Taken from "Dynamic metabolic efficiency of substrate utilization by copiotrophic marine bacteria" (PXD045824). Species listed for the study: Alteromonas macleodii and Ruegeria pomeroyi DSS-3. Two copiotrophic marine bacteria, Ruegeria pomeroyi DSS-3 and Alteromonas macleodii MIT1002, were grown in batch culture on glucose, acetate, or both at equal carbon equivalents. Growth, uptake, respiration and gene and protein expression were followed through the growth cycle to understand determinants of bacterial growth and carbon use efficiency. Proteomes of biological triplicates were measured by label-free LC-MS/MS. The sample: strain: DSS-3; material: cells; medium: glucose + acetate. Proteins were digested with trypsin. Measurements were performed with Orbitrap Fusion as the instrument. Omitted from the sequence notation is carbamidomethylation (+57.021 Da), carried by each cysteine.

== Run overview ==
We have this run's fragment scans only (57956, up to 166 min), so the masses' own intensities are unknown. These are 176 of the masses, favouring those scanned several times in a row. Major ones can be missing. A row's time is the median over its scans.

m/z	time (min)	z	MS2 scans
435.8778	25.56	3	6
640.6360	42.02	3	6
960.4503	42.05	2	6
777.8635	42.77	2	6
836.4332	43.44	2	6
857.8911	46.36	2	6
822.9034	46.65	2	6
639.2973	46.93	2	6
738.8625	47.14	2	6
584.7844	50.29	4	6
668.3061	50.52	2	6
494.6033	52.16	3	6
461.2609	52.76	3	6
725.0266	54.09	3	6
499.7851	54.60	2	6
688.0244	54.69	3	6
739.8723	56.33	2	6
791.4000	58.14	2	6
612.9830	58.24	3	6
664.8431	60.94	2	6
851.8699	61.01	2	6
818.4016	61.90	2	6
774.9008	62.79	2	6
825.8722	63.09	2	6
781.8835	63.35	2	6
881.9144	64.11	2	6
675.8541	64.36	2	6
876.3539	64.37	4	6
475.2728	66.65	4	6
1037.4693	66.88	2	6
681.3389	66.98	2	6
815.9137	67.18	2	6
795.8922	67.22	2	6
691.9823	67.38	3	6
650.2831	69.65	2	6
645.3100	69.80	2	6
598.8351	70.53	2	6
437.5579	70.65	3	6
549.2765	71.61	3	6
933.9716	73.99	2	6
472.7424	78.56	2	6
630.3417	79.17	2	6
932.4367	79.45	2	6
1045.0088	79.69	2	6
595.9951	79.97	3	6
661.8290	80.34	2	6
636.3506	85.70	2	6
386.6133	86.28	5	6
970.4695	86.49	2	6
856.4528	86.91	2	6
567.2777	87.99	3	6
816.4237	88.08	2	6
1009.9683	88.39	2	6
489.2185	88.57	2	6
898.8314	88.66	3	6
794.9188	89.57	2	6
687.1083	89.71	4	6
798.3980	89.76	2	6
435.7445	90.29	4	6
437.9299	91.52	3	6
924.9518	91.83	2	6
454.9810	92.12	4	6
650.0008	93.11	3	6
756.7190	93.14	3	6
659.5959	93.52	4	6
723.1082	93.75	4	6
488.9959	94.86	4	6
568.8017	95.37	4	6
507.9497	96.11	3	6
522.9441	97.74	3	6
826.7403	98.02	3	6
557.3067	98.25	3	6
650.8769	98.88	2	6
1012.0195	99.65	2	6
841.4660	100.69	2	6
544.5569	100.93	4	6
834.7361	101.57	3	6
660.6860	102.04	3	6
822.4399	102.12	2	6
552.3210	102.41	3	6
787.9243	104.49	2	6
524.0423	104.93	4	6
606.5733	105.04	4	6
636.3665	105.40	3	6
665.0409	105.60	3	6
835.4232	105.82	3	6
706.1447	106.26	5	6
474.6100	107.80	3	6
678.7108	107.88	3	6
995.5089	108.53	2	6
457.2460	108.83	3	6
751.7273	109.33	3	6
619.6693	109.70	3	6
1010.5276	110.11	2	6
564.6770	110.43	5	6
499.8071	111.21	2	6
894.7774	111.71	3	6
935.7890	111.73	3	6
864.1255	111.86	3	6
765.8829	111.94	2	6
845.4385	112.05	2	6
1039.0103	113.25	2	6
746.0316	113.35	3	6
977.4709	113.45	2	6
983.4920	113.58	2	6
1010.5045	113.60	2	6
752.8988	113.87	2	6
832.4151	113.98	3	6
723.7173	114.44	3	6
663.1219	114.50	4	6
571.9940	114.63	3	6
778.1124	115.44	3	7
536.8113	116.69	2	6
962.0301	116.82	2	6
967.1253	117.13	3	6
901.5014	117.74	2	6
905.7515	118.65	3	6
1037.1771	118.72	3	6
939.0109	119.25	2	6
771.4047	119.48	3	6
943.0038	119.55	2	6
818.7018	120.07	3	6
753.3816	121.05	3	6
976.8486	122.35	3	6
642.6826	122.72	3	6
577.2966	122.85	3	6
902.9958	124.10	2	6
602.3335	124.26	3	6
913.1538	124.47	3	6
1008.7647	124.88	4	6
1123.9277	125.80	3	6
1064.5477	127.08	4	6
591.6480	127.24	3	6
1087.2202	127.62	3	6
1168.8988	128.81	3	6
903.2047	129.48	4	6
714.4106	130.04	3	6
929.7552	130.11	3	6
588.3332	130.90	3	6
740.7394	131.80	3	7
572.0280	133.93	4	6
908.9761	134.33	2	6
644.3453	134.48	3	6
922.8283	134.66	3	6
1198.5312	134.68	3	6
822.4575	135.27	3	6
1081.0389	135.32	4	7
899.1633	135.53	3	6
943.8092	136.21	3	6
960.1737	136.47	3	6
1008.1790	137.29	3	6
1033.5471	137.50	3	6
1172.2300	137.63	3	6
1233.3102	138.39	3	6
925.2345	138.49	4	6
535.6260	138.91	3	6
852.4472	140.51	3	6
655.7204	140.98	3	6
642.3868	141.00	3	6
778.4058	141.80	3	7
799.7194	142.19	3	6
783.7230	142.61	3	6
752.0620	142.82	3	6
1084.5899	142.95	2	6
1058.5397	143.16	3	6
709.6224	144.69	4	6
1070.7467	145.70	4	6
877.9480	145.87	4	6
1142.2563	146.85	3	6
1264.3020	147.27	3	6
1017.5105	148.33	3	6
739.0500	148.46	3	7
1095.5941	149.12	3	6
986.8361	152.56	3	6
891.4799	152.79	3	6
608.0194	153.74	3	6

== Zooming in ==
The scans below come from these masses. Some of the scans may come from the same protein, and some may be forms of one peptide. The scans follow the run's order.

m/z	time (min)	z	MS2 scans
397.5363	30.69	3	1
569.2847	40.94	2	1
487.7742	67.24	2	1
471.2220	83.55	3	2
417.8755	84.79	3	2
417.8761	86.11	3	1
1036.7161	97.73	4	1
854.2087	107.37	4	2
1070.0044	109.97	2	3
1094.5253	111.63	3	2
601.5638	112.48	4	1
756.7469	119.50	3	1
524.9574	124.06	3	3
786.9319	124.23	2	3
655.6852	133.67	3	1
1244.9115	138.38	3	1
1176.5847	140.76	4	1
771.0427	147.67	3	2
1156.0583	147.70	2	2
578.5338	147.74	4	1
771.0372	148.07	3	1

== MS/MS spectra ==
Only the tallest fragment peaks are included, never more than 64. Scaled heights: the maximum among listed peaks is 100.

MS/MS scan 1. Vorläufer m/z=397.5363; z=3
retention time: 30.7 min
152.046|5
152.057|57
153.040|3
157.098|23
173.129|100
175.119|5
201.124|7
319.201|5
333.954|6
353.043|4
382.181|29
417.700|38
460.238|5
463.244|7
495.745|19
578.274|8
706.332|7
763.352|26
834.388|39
Peak identities: 173.129 -> a2, 834.388 -> y8, 417.700 -> y8^2, 382.181 -> y7^2, 763.352 -> y7, 157.098 -> int(VG), 495.745 -> y10^2, 578.274 -> y4, 463.244 -> y3, 201.124 -> b2, 706.332 -> y6, 175.119 -> y1
Matches: {"TVGVAGGADKCR": 0.99}

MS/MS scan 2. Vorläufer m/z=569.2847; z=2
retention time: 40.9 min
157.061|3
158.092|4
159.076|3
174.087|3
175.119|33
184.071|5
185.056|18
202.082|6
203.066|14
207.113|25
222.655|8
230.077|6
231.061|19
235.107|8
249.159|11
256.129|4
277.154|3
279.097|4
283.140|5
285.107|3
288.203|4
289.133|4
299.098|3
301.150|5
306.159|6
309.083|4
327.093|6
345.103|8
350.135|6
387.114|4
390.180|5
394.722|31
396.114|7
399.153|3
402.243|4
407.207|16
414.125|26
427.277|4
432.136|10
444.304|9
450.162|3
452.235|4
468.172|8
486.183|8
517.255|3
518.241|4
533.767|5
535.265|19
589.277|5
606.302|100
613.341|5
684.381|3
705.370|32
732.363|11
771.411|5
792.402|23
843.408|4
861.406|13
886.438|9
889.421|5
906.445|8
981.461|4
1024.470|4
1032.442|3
Peak identities: 175.119 -> y1, 394.722 -> y7^2, 207.113 -> a2, 886.438 -> y8-NH3, 444.304 -> y3, 235.107 -> b2, 350.135 -> b3, 771.411 -> y7-NH3, 613.341 -> y5-NH3, 533.767 -> y9^2, 427.277 -> y3-NH3, 158.092 -> y1-NH3, 452.235 -> y8^2, 684.381 -> y6-NH3
Matches: {"AYDSAADLRR": 0.99}
Probably co-isolated: DDNSVAQTMR (2+), giving 231.061 -> b2, 306.159 -> y2, 345.103 -> b3, 407.207 -> y3, 432.136 -> b4, 535.265 -> y4, 606.302 -> y5, 705.370 -> y6, 792.402 -> y7, 906.445 -> y8

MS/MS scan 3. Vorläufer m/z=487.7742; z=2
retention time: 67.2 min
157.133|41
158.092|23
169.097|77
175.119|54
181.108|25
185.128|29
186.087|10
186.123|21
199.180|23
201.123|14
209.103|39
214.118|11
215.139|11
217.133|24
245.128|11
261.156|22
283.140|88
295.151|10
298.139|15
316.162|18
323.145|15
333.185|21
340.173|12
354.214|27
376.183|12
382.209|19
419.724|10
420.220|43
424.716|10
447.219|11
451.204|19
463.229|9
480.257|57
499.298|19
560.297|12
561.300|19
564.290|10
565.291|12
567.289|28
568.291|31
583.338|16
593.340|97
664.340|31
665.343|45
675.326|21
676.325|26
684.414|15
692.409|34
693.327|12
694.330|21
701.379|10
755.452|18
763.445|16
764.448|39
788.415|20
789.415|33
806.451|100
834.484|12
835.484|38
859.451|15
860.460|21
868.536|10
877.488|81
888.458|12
Peak identities: 806.451 -> y7, 593.340 -> y5, 283.140 -> b3, 877.488 -> y8, 169.097 -> b2, 480.257 -> y4, 175.119 -> y1, 692.409 -> y6, 354.214 -> a4, 158.092 -> y1-NH3, 186.123 -> int(NV-CO), 860.460 -> y8-NH3, 333.185 -> y3, 382.209 -> b4, 316.162 -> y3-NH3, 214.118 -> int(NV), 186.087 -> int(AN), 463.229 -> y4-NH3
Matches: {"PANVLFSAR": 0.99}

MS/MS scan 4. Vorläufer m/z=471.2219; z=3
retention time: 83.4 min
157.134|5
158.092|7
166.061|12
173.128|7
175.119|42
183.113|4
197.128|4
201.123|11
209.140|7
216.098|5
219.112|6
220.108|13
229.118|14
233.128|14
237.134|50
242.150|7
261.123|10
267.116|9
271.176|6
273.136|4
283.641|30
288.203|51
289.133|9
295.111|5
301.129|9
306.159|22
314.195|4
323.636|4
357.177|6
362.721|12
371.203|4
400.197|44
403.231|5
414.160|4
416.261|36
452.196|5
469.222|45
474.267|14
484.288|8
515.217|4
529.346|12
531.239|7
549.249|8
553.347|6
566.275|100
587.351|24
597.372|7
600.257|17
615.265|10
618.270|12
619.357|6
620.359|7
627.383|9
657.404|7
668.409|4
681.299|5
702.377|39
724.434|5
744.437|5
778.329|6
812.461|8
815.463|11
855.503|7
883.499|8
Peak identities: 566.275 -> y4, 237.134 -> b2, 469.222 -> y3, 400.197 -> b3, 175.119 -> y1, 283.641 -> y4^2, 306.159 -> y2, 600.257 -> b5-H2O, 229.118 -> int(LD), 233.128 -> int(PY-CO), 618.270 -> b5, 201.123 -> int(SL), 261.123 -> int(PY), 289.133 -> y2-NH3, 301.129 -> int(HY), 267.116 -> int(YM-CO), 549.249 -> y4-NH3, 158.092 -> y1-NH3, 209.140 -> a2, 531.239 -> b4, 173.128 -> int(SL-CO), 357.177 -> b6-H2O^2, 681.299 -> y5, 295.111 -> int(YM), 452.196 -> y3-NH3, 183.113 -> int(SL-H2O), 273.136 -> int(HY-CO)
Matches: {"VHYMSLDPYMR": 0.99}

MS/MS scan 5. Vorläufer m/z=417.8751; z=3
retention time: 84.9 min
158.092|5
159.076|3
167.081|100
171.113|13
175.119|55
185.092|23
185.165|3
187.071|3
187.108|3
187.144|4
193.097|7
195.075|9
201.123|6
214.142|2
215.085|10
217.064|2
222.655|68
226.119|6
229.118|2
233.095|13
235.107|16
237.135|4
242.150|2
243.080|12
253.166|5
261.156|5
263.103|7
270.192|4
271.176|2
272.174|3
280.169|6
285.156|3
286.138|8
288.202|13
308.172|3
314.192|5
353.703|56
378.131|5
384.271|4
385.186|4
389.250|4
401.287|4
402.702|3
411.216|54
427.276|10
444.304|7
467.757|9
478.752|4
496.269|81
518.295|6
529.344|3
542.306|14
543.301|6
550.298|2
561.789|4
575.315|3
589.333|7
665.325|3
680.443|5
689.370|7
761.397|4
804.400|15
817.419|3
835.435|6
Peak identities: 496.269 -> y8^2, 222.655 -> y3^2, 353.703 -> y5^2, 175.119 -> y1, 411.216 -> y6^2, 235.107 -> int(DF-CO), 804.400 -> y6-NH3, 542.306 -> y4-NH3, 233.095 -> a2, 171.113 -> int(GI), 243.080 -> b2-H2O, 427.276 -> y3-NH3, 467.757 -> y7^2, 286.138 -> int(GID), 689.370 -> y5-NH3, 444.304 -> y3, 263.103 -> int(DF), 201.123 -> int(ID-CO), 280.169 -> y4^2, 158.092 -> y1-NH3, 314.192 -> y2-NH3, 378.131 -> int(DFD), 561.789 -> y9^2, 270.192 -> int(LR), 402.702 -> y6-NH3^2, 214.142 -> y3-NH3^2, 229.118 -> int(ID)
Matches: {"EMGIDFDLRR": 0.99}

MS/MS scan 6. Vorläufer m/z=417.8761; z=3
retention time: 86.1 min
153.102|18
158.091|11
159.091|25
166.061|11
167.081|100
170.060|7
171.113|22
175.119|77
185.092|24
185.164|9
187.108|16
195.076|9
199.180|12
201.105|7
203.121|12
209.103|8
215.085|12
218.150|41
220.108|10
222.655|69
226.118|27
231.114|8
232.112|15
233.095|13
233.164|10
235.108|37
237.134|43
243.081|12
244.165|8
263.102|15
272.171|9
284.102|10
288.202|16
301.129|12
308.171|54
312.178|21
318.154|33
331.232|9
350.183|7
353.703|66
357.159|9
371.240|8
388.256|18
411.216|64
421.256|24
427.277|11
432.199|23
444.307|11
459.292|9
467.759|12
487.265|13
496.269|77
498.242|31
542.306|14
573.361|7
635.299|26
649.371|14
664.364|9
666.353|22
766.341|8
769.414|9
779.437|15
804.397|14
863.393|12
Same precursor as scan 5. The peaks in common include scan 5's y1, y3, y3^2, y5^2, y6^2, y7^2 and y8^2.
Peak identities: 175.119 -> y1, 496.269 -> y8^2, 222.655 -> y3^2, 353.703 -> y5^2, 411.216 -> y6^2, 804.397 -> y6-NH3, 542.306 -> y4-NH3, 233.095 -> a2, 487.265 -> y8-H2O^2, 243.081 -> b2-H2O, 467.759 -> y7^2, 158.091 -> y1-NH3, 427.277 -> y3-NH3, 444.307 -> y3
Matches: {"EMGIDFDLRR": 0.99}
Probably co-isolated: VHALIDPQMVIPMHGEHR (5+), giving 237.134 -> b2, 308.171 -> b3, 312.178 -> y2, 421.256 -> b4, 498.242 -> y4, 635.299 -> y5, 649.371 -> b6, 766.341 -> y6, 863.393 -> y7

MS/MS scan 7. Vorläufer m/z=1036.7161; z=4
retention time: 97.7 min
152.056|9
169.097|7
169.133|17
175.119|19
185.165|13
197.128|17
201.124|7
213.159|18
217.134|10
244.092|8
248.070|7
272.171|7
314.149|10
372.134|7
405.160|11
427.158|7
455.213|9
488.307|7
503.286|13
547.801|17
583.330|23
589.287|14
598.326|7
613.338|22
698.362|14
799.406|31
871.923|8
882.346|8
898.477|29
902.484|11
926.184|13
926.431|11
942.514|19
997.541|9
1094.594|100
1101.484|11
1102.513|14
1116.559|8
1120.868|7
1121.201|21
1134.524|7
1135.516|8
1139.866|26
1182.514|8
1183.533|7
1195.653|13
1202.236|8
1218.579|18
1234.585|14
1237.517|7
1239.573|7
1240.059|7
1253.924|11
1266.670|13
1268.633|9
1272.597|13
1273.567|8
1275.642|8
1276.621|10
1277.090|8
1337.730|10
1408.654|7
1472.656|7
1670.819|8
Peak identities: no ion series assigned
Matches: no reliable match
Several fragments fit a peptide of similar m/z: VLSCPNCAAQVEFDPDTHAAECPFCATPVVTDTGIHR (4+), giving 175.119 -> y1, 213.159 -> b2, 583.330 -> y5, 698.362 -> y6, 799.406 -> y7, 898.477 -> y8, 997.541 -> y9, 1094.594 -> y10, 1101.484 -> b10

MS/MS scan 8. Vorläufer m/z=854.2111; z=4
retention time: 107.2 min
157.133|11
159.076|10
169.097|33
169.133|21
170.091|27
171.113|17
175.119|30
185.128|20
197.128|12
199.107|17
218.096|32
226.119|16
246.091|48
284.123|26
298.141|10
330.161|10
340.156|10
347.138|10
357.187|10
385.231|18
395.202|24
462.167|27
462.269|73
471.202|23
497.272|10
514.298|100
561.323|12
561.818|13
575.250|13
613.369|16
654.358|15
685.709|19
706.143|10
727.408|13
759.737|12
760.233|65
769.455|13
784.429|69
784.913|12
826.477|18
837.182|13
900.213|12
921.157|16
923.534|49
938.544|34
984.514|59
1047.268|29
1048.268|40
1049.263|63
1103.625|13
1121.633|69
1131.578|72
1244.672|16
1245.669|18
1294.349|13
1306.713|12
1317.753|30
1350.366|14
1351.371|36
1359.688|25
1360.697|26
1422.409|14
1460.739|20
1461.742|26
Peak identities: 462.269 -> y9^2, 1121.633 -> y11, 923.534 -> y9, 938.544 -> b10, 1317.753 -> y13, 175.119 -> y1, 284.123 -> int(PGE), 185.128 -> b2, 826.477 -> y8, 385.231 -> y7^2, 226.119 -> int(GAP), 769.455 -> y7, 1103.625 -> y11-H2O, 561.323 -> y11^2, 1306.713 -> b14, 157.133 -> a2, 298.141 -> int(APE)
Matches: {"IALASRPTGAPEAANFSLEEAPVPTPGPGEVLVR": 0.90}
Probably co-isolated: NMTDLFEAGNVPLER (2+), giving 246.091 -> b2, 347.138 -> b3, 462.167 -> b4, 514.298 -> y4, 575.250 -> b5, 613.369 -> y5, 727.408 -> y6, 784.429 -> y7, 984.514 -> y9, 1131.578 -> y10, 1244.672 -> y11, 1359.688 -> y12, 1460.739 -> y13

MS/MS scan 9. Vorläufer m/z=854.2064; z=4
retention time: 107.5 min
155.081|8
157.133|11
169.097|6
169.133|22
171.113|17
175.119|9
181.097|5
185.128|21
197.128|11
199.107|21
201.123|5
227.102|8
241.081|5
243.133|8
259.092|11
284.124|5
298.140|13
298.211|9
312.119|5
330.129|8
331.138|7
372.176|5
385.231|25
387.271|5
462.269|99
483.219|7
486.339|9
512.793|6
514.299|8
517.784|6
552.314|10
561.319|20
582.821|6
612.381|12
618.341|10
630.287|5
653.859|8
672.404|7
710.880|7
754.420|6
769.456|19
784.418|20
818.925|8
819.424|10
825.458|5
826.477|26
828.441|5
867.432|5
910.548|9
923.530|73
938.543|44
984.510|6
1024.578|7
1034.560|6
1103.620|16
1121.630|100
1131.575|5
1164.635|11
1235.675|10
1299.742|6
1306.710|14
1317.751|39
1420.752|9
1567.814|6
Same precursor as scan 8 and at about the same time. Shared peaks include that scan's y7, y7^2, y8, y9, y9^2, y11, y11^2 and y13.
Peak identities: 1121.630 -> y11, 462.269 -> y9^2, 923.530 -> y9, 938.543 -> b10, 1317.751 -> y13, 826.477 -> y8, 385.231 -> y7^2, 169.133 -> int(PV-CO), 199.107 -> int(PT), 185.128 -> b2, 561.319 -> y11^2, 784.418 -> b16^2, 769.456 -> y7, 171.113 -> int(PT-CO), 1103.620 -> y11-H2O, 1306.710 -> b14, 298.140 -> int(APE), 612.381 -> b6, 157.133 -> a2, 197.128 -> int(PV), 259.092 -> int(EE), 1164.635 -> b12, 618.341 -> b13^2, 819.424 -> b17-NH3^2, 1235.675 -> b13, 552.314 -> y11-H2O^2, 175.119 -> y1, 486.339 -> y4, 1420.752 -> b15, 910.548 -> a10, 298.211 -> b3, 330.129 -> int(EEA), 155.081 -> int(PG), 243.133 -> int(LE), 818.925 -> b17-H2O^2, 653.859 -> b14^2, 227.102 -> int(PE), 710.880 -> b15^2, 1024.578 -> y10, 483.219 -> int(PEAAN), 672.404 -> y6, 582.821 -> b12^2, 1567.814 -> b16, 169.097 -> int(AP), 512.793 -> y10^2, 1299.742 -> y13-H2O, 201.123 -> int(SL), 372.176 -> int(LEE), 181.097 -> int(PT-H2O), 387.271 -> y3, 630.287 -> int(PEAANF), 312.119 -> int(EEA-H2O), 241.081 -> int(EE-H2O), 284.124 -> int(PGE)
Matches: {"IALASRPTGAPEAANFSLEEAPVPTPGPGEVLVR": 0.99}

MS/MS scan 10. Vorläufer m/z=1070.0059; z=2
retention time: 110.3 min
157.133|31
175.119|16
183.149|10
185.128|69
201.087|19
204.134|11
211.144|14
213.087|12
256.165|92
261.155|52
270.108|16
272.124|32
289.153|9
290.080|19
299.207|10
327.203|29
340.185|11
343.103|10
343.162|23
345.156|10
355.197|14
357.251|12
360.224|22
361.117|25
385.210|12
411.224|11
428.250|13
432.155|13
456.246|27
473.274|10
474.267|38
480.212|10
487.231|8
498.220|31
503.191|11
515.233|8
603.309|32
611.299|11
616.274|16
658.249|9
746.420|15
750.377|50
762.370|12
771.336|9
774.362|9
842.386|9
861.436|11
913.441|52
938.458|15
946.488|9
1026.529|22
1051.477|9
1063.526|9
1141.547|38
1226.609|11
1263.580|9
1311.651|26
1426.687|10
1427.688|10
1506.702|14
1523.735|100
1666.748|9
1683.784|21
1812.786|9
Peak identities: 1523.735 -> y14, 256.165 -> b3, 185.128 -> b2, 261.155 -> y3, 913.441 -> y8, 750.377 -> y7, 1141.547 -> y10, 474.267 -> y5, 272.124 -> int(AAE), 603.309 -> y6, 498.220 -> int(PDGID), 157.133 -> a2, 327.203 -> b4, 456.246 -> b5, 1311.651 -> y12, 361.117 -> int(AEC), 343.162 -> int(ENV), 1026.529 -> y9, 360.224 -> y4, 1683.784 -> y15, 290.080 -> int(EC), 201.087 -> int(AE), 616.274 -> b6, 270.108 -> int(PDG), 1506.702 -> y14-NH3, 428.250 -> a5, 432.155 -> int(AAEC), 762.370 -> y14^2, 213.087 -> int(PD), 385.210 -> int(LAAE), 204.134 -> y2, 611.299 -> int(PDGIDI), 1427.688 -> y13 iso1, 1426.687 -> y13, 299.207 -> a4, 1666.748 -> y15-NH3, 842.386 -> y15^2
Matches: {"ALAAECPDGIDIYFENVGGK": 0.99}

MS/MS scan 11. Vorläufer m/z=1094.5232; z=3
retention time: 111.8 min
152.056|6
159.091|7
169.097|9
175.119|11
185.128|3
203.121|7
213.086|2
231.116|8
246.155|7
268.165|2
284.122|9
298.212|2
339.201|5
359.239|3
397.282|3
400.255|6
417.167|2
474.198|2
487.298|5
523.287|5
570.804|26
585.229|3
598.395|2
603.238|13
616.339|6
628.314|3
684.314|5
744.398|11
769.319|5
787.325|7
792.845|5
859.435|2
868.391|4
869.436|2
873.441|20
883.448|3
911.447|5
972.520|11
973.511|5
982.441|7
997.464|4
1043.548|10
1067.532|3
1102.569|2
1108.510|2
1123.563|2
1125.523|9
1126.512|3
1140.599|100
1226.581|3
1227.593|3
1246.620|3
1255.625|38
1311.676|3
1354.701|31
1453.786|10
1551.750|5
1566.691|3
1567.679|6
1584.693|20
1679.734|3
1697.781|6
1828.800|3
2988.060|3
Peak identities: 1140.599 -> y10, 1255.625 -> y11, 1354.701 -> y12, 570.804 -> y10^2, 873.441 -> y7, 1584.693 -> b15, 603.238 -> b5, 972.520 -> y8, 744.398 -> y6, 175.119 -> y1, 1453.786 -> y13, 1043.548 -> y9, 284.122 -> int(GEP), 1125.523 -> b10, 169.097 -> int(PA), 231.116 -> int(MV), 203.121 -> int(MV-CO), 246.155 -> y2, 787.325 -> b7, 159.091 -> imm W, 1697.781 -> b16, 616.339 -> y5, 339.201 -> int(PLQ), 769.319 -> b7-H2O, 523.287 -> int(PSPLQ), 487.298 -> y4, 997.464 -> b9, 1566.691 -> b15-H2O, 185.128 -> int(IA), 359.239 -> y3, 1227.593 -> b11 iso1, 1828.800 -> b17, 1226.581 -> b11, 1679.734 -> b16-H2O, 585.229 -> b5-H2O, 628.314 -> y11^2, 213.086 -> int(DP), 869.436 -> y16-NH3^2, 1108.510 -> b10-NH3, 268.165 -> int(PAV), 1123.563 -> y10-NH3, 474.198 -> b4
Matches: {"WTEGEPSPLQTEDGGIMVVDPAVEQEQIAR": 0.99}

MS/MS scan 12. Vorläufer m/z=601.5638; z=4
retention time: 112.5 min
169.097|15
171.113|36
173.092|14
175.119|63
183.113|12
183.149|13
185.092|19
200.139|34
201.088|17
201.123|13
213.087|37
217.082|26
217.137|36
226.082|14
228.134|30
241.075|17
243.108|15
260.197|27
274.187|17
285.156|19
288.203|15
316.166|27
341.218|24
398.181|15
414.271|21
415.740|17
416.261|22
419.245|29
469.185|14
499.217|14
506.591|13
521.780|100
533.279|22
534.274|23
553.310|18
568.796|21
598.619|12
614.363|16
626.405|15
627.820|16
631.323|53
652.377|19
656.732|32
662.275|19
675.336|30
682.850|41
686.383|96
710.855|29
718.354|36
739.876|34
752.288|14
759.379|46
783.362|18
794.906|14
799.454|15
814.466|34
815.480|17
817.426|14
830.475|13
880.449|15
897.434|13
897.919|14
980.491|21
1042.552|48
Peak identities: 521.780 -> y9^2, 1042.552 -> y9, 200.139 -> a2, 228.134 -> b2, 260.197 -> y2, 341.218 -> b3, 415.740 -> y7^2, 627.820 -> y11^2, 830.475 -> y7
Matches: {"LNLLVHCLDAPDPDAVRDEIK": 0.90}

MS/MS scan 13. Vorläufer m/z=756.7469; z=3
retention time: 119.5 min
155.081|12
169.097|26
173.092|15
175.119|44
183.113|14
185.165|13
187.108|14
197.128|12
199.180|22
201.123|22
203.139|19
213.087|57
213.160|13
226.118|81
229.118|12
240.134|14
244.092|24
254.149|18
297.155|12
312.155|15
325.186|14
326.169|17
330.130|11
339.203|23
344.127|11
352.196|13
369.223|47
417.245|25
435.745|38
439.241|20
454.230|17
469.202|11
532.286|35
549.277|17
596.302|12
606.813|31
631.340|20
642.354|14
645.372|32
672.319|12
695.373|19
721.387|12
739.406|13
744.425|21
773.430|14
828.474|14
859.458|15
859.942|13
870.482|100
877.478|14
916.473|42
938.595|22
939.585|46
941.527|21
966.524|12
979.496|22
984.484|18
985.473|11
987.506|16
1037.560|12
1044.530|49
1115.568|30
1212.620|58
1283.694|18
Peak identities: no ion series assigned
Matches: no peptide assigned

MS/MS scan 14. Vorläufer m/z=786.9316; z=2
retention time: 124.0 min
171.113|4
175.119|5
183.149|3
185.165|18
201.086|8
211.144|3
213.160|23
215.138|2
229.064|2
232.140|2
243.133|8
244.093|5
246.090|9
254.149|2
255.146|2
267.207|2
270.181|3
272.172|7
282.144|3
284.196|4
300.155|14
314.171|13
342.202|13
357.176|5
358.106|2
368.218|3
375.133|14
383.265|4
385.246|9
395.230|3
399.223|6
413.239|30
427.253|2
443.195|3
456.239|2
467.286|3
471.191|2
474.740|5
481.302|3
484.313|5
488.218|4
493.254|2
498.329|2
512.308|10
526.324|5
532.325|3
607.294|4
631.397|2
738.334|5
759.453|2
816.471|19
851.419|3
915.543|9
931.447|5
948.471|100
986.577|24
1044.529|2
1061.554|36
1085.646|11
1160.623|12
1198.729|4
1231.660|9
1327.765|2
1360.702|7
Peak identities: 948.471 -> y8, 1061.554 -> y9, 413.239 -> b4, 213.160 -> b2, 185.165 -> a2, 300.155 -> int(EAV), 342.202 -> b3, 314.171 -> int(LEA), 1160.623 -> y10, 512.308 -> b5, 1231.660 -> y11, 246.090 -> int(MN), 385.246 -> a4, 201.086 -> int(EA), 243.133 -> int(LE), 1360.702 -> y12, 484.313 -> a5, 931.447 -> y8-NH3, 738.334 -> y6, 474.740 -> y8^2, 175.119 -> y1, 284.196 -> int(AVL), 171.113 -> int(AV), 607.294 -> y5, 851.419 -> y7, 282.144 -> int(EAV-H2O), 211.144 -> int(LP), 183.149 -> int(LP-CO), 395.230 -> b4-H2O, 1044.529 -> y9-NH3, 232.140 -> y2, 215.138 -> int(LE-CO), 493.254 -> y4
Matches: {"VLEAVLPLMNNFGR": 0.99}

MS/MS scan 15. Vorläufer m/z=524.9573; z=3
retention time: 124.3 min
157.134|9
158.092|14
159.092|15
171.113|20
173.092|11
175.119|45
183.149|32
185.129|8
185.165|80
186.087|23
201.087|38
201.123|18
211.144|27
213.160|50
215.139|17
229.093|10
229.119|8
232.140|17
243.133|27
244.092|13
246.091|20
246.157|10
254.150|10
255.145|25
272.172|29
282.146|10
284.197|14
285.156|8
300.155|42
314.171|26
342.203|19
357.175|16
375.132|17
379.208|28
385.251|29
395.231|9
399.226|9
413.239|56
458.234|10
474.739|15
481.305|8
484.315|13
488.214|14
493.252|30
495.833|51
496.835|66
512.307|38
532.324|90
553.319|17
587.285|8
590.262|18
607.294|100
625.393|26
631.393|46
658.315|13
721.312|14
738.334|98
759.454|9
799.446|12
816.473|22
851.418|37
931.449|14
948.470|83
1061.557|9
The same neutral mass as scan 14, in a different charge state and at about the same time. Shared peaks include scan 14's y2, y4, y5, y6, y7, y8, y8^2 and y9.
Peak identities: 607.294 -> y5, 738.334 -> y6, 948.470 -> y8, 185.165 -> a2, 413.239 -> b4, 213.160 -> b2, 175.119 -> y1, 300.155 -> int(EAV), 201.087 -> int(EA), 512.307 -> b5, 851.418 -> y7, 183.149 -> int(LP-CO), 493.252 -> y4, 379.208 -> y3, 243.133 -> int(LE), 211.144 -> int(LP), 314.171 -> int(LEA), 625.393 -> b6, 246.091 -> int(MN), 171.113 -> int(AV), 342.203 -> b3, 590.262 -> y5-NH3, 232.140 -> y2, 215.139 -> int(LE-CO), 474.739 -> y8^2, 721.312 -> y6-NH3, 158.092 -> y1-NH3, 284.197 -> int(AVL), 931.449 -> y8-NH3, 484.315 -> a5, 173.092 -> int(EA-CO), 282.146 -> int(EAV-H2O), 229.093 -> int(NN), 395.231 -> b4-H2O, 1061.557 -> y9
Matches: {"VLEAVLPLMNNFGR": 0.99}

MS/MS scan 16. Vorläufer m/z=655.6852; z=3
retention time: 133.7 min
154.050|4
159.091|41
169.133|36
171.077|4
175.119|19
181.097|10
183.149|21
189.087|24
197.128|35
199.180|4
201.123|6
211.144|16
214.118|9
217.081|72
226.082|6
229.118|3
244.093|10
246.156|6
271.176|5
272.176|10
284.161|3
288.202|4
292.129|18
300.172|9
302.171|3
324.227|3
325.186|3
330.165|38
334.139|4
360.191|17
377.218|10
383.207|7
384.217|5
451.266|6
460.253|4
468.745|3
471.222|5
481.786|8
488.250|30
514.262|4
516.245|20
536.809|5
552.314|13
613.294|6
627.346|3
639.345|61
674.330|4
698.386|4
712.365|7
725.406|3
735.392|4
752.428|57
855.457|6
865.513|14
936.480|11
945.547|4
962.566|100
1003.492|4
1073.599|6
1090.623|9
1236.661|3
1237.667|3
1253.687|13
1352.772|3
Peak identities: 962.566 -> y8, 217.081 -> b2, 639.345 -> y5, 752.428 -> y6, 159.091 -> imm W, 330.165 -> b3, 169.133 -> int(PV-CO), 197.128 -> int(PV), 488.250 -> a4, 189.087 -> a2, 183.149 -> int(PL-CO), 516.245 -> b4, 175.119 -> y1, 292.129 -> int(YQ), 360.191 -> int(PVY), 211.144 -> int(PL), 865.513 -> y7, 552.314 -> y4, 1253.687 -> y10, 272.176 -> int(LW-CO), 300.172 -> int(LW), 1090.623 -> y9, 481.786 -> y8^2, 712.365 -> b6, 383.207 -> int(WPV), 451.266 -> y3, 1073.599 -> y9-NH3, 201.123 -> int(IS), 613.294 -> b5, 536.809 -> y9-H2O^2, 271.176 -> y2-NH3, 1003.492 -> b8, 288.202 -> y2, 945.547 -> y8-NH3, 698.386 -> int(PVYQPL), 1237.667 -> y10-NH3 iso1, 627.346 -> y10^2, 324.227 -> int(PLI), 725.406 -> y12^2, 1236.661 -> y10-NH3, 302.171 -> a3
Matches: {"SELWPVYQPLISTYLR": 0.99}

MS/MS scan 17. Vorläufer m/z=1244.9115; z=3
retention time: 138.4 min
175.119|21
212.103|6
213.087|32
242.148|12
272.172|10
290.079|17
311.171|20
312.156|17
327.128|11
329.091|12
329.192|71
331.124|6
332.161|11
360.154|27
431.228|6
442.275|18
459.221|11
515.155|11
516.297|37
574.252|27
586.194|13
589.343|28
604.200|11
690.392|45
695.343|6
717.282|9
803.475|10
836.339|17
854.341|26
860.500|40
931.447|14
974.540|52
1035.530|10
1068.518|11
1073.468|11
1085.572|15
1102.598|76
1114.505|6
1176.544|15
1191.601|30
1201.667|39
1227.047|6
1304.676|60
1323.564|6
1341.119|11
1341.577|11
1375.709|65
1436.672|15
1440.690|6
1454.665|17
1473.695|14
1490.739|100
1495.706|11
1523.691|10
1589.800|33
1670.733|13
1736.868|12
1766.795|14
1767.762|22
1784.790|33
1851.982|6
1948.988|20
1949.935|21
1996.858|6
Peak identities: no ion series assigned
Matches: unknown

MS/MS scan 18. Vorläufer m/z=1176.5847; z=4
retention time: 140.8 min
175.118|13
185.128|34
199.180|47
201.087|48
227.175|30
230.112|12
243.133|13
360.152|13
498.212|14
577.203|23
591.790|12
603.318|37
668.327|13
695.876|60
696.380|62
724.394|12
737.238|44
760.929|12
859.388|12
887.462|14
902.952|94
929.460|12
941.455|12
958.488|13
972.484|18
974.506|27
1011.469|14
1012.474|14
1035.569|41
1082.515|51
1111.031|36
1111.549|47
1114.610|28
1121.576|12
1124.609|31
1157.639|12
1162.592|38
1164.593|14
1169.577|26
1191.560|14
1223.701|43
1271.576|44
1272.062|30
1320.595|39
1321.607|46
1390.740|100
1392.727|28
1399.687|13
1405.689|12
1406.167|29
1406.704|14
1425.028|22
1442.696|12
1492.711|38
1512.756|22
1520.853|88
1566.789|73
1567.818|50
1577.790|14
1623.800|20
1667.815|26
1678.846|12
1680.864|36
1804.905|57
Peak identities: no ion series assigned
Matches: no peptide assigned

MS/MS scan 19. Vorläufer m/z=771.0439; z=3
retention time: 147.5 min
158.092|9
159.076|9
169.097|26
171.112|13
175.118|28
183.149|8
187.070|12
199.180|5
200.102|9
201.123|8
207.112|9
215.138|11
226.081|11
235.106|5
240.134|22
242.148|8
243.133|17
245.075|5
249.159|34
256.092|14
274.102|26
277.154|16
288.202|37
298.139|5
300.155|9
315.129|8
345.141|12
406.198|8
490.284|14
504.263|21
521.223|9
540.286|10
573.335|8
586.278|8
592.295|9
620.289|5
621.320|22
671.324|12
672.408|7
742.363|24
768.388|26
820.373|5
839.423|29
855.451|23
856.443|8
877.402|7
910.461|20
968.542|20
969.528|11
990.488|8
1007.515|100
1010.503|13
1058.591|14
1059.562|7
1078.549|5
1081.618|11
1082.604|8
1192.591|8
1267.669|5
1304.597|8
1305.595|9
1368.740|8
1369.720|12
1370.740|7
Peak identities: 1007.515 -> y9, 288.202 -> y2, 249.159 -> a2, 839.423 -> y7, 175.118 -> y1, 768.388 -> y6, 169.097 -> int(AP), 621.320 -> y5, 240.134 -> int(APA), 504.263 -> y9^2, 910.461 -> y8, 243.133 -> int(LE), 277.154 -> b2, 490.284 -> y4, 171.112 -> int(VA), 187.070 -> int(EG), 215.138 -> int(LE-CO), 158.092 -> y1-NH3, 592.295 -> a5, 300.155 -> int(VAE), 1305.595 -> b12 iso1, 521.223 -> b4, 1304.597 -> b12, 1192.591 -> y11, 406.198 -> b3, 315.129 -> int(ENA), 877.402 -> b8, 620.289 -> b5, 820.373 -> b7, 245.075 -> int(ED), 1078.549 -> y10
Matches: {"YLEDVAEGLENAPAAFMAMLR": 0.99}
Probably co-isolated: ASDAQLEEVTDALLLAMHDLR (3+), giving 159.076 -> b2, 274.102 -> b3, 345.141 -> b4, 540.286 -> y4, 586.278 -> b6, 671.324 -> y5, 742.363 -> y6, 855.451 -> y7, 1081.618 -> y9

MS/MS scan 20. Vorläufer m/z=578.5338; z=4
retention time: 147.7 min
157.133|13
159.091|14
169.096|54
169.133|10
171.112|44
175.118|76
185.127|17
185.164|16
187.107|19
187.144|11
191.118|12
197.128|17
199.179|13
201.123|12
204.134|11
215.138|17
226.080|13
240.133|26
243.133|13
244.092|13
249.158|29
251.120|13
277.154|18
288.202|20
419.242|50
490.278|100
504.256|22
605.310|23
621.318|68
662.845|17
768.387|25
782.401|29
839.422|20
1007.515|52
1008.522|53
Same neutral mass as scan 19, at another charge and at about the same time. The peaks in common include that scan's y1, y2, y4, y5, y6, y7, y9 and y9^2.
Peak identities: 490.278 -> y4, 175.118 -> y1, 621.318 -> y5, 169.096 -> int(AP), 1008.522 -> y9 iso1, 1007.515 -> y9, 419.242 -> y3, 171.112 -> int(VA), 249.158 -> a2, 240.133 -> int(APA), 768.387 -> y6, 504.256 -> y9^2, 288.202 -> y2, 839.422 -> y7, 277.154 -> b2, 215.138 -> int(LE-CO), 243.133 -> int(LE), 244.092 -> int(EN), 226.080 -> int(EN-H2O)
Matches: {"YLEDVAEGLENAPAAFMAMLR": 0.90}

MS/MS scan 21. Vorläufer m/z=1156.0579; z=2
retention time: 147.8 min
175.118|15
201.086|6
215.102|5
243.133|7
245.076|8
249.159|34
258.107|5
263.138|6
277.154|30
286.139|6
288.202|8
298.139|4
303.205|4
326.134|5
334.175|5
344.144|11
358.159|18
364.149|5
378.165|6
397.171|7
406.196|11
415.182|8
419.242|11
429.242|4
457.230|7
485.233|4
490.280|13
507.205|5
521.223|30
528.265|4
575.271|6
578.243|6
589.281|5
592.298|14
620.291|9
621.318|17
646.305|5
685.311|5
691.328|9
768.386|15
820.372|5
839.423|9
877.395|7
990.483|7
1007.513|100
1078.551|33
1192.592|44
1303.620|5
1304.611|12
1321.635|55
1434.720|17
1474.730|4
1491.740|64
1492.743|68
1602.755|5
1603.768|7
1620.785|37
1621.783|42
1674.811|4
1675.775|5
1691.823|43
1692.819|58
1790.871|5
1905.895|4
Same neutral mass as scan 20, in a different charge state and at about the same time. Shared peaks include scan 20's y1, y2, y3, y4, y5, y6, y7 and y9.
Peak identities: 1007.513 -> y9, 1492.743 -> y14 iso1, 1491.740 -> y14, 1692.819 -> y16 iso1, 1321.635 -> y12, 1192.592 -> y11, 1691.823 -> y16, 1621.783 -> y15 iso1, 1620.785 -> y15, 249.159 -> a2, 1078.551 -> y10, 521.223 -> b4, 277.154 -> b2, 358.159 -> int(LED), 621.318 -> y5, 1434.720 -> y13, 175.118 -> y1, 768.386 -> y6, 592.298 -> a5, 490.280 -> y4, 406.196 -> b3, 344.144 -> int(EDV), 419.242 -> y3, 620.291 -> b5, 691.328 -> b6, 839.423 -> y7, 415.182 -> int(EDVA), 245.076 -> int(ED), 288.202 -> y2, 243.133 -> int(LE), 1603.768 -> y15-NH3, 457.230 -> int(LEDV), 877.395 -> b8, 990.483 -> b9, 286.139 -> int(DVA), 201.086 -> int(AE), 215.102 -> int(DV), 589.281 -> int(PAAFMA), 326.134 -> int(EDV-H2O), 258.107 -> int(AEG), 1303.620 -> y12-H2O, 820.372 -> b7
Matches: {"YLEDVAEGLENAPAAFMAMLR": 0.99}

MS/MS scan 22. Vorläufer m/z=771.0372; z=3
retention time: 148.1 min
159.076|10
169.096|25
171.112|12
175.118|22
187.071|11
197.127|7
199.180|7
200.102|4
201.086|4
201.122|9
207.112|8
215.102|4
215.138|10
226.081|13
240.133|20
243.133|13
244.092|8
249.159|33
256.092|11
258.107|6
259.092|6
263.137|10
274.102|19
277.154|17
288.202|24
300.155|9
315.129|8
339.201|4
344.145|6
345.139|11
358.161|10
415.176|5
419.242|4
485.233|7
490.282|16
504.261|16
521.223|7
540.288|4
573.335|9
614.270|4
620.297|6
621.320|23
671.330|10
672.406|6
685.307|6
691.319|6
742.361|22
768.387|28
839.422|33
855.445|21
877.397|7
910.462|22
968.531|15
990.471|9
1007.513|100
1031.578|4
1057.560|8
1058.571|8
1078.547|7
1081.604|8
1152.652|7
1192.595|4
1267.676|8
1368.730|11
Same neutral mass as scan 21, at another charge and at about the same time. Recurring here: that scan's y3, y4, y5, y6, y7, y9, y10 and y11.
Peak identities: 1007.513 -> y9, 839.422 -> y7, 249.159 -> a2, 768.387 -> y6, 169.096 -> int(AP), 288.202 -> y2, 621.320 -> y5, 175.118 -> y1, 910.462 -> y8, 240.133 -> int(APA), 277.154 -> b2, 490.282 -> y4, 504.261 -> y9^2, 243.133 -> int(LE), 226.081 -> int(EN-H2O), 171.112 -> int(VA), 187.071 -> int(EG), 358.161 -> int(LED), 215.138 -> int(LE-CO), 990.471 -> b9, 300.155 -> int(VAE), 315.129 -> int(ENA), 244.092 -> int(EN), 1078.547 -> y10, 521.223 -> b4, 877.397 -> b8, 258.107 -> int(AEG), 344.145 -> int(EDV), 620.297 -> b5, 419.242 -> y3, 1192.595 -> y11, 201.086 -> int(AE), 215.102 -> int(DV)
Matches: {"YLEDVAEGLENAPAAFMAMLR": 0.90}
Probably co-isolated: ASDAQLEEVTDALLLAMHDLR (3+), giving 159.076 -> b2, 274.102 -> b3, 345.139 -> b4, 540.288 -> y4, 671.330 -> y5, 742.361 -> y6, 855.445 -> y7, 968.531 -> y8, 1152.652 -> y10, 1267.676 -> y11, 1368.730 -> y12

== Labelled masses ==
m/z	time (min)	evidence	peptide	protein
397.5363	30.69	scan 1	TVGVAGGADKCR	NADP-dependent oxidoreductase, L4bD family (Q5LP39)
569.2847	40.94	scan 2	AYDSAADLRR	NADP-dependent oxidoreductase, L4bD family (Q5LP39)
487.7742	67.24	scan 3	PANVLFSAR	D-isomer specific 2-hydroxyacid dehydrogenase family protein (Q5LWC7)
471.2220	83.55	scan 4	VHYMSLDPYMR	NADP-dependent oxidoreductase, L4bD family (Q5LP39)
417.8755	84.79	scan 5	EMGIDFDLRR	D-isomer specific 2-hydroxyacid dehydrogenase family protein (Q5LWC7)
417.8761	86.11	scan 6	EMGIDFDLRR	D-isomer specific 2-hydroxyacid dehydrogenase family protein (Q5LWC7)
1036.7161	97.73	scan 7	not assigned	-
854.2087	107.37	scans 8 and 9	IALASRPTGAPEAANFSLEEAPVPTPGPGEVLVR	NADP-dependent oxidoreductase, L4bD family (Q5LP39)
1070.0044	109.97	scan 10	ALAAECPDGIDIYFENVGGK	NADP-dependent oxidoreductase, L4bD family (Q5LP39)
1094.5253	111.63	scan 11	WTEGEPSPLQTEDGGIMVVDPAVEQEQIAR	Methylmalonyl-CoA mutase (Q5LXF8)
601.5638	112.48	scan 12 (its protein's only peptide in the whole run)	LNLLVHCLDAPDPDAVRDEIK	phaE (rests on one peptide)
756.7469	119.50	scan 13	not assigned	-
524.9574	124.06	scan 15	VLEAVLPLMNNFGR	NADP-dependent oxidoreductase, L4bD family (Q5LP39)
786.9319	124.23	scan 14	VLEAVLPLMNNFGR	NADP-dependent oxidoreductase, L4bD family (Q5LP39)
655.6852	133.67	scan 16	SELWPVYQPLISTYLR	D-isomer specific 2-hydroxyacid dehydrogenase family protein (Q5LWC7)
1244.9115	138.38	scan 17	not assigned	-
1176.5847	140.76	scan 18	not assigned	-
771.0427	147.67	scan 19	YLEDVAEGLENAPAAFMAMLR	NADP-dependent oxidoreductase, L4bD family (Q5LP39)
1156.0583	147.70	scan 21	YLEDVAEGLENAPAAFMAMLR	NADP-dependent oxidoreductase, L4bD family (Q5LP39)
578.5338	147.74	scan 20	YLEDVAEGLENAPAAFMAMLR	NADP-dependent oxidoreductase, L4bD family (Q5LP39)
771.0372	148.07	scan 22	YLEDVAEGLENAPAAFMAMLR	NADP-dependent oxidoreductase, L4bD family (Q5LP39)

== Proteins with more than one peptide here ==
- Scans 1, 2, 4, 8, 9, 10, 14, 15, 19, 20, 21 and 22: 7 peptides of NADP-dependent oxidoreductase, L4bD family (SPO3013, Q5LP39). These scans cover residues 8-52, 174-185, 201-244 and 314-334 of its 346 residues.
- Scans 3, 5, 6 and 16: 3 peptides of D-isomer specific 2-hydroxyacid dehydrogenase family protein (SPO0415, Q5LWC7). These scans cover residues 2-36 of its 310 residues.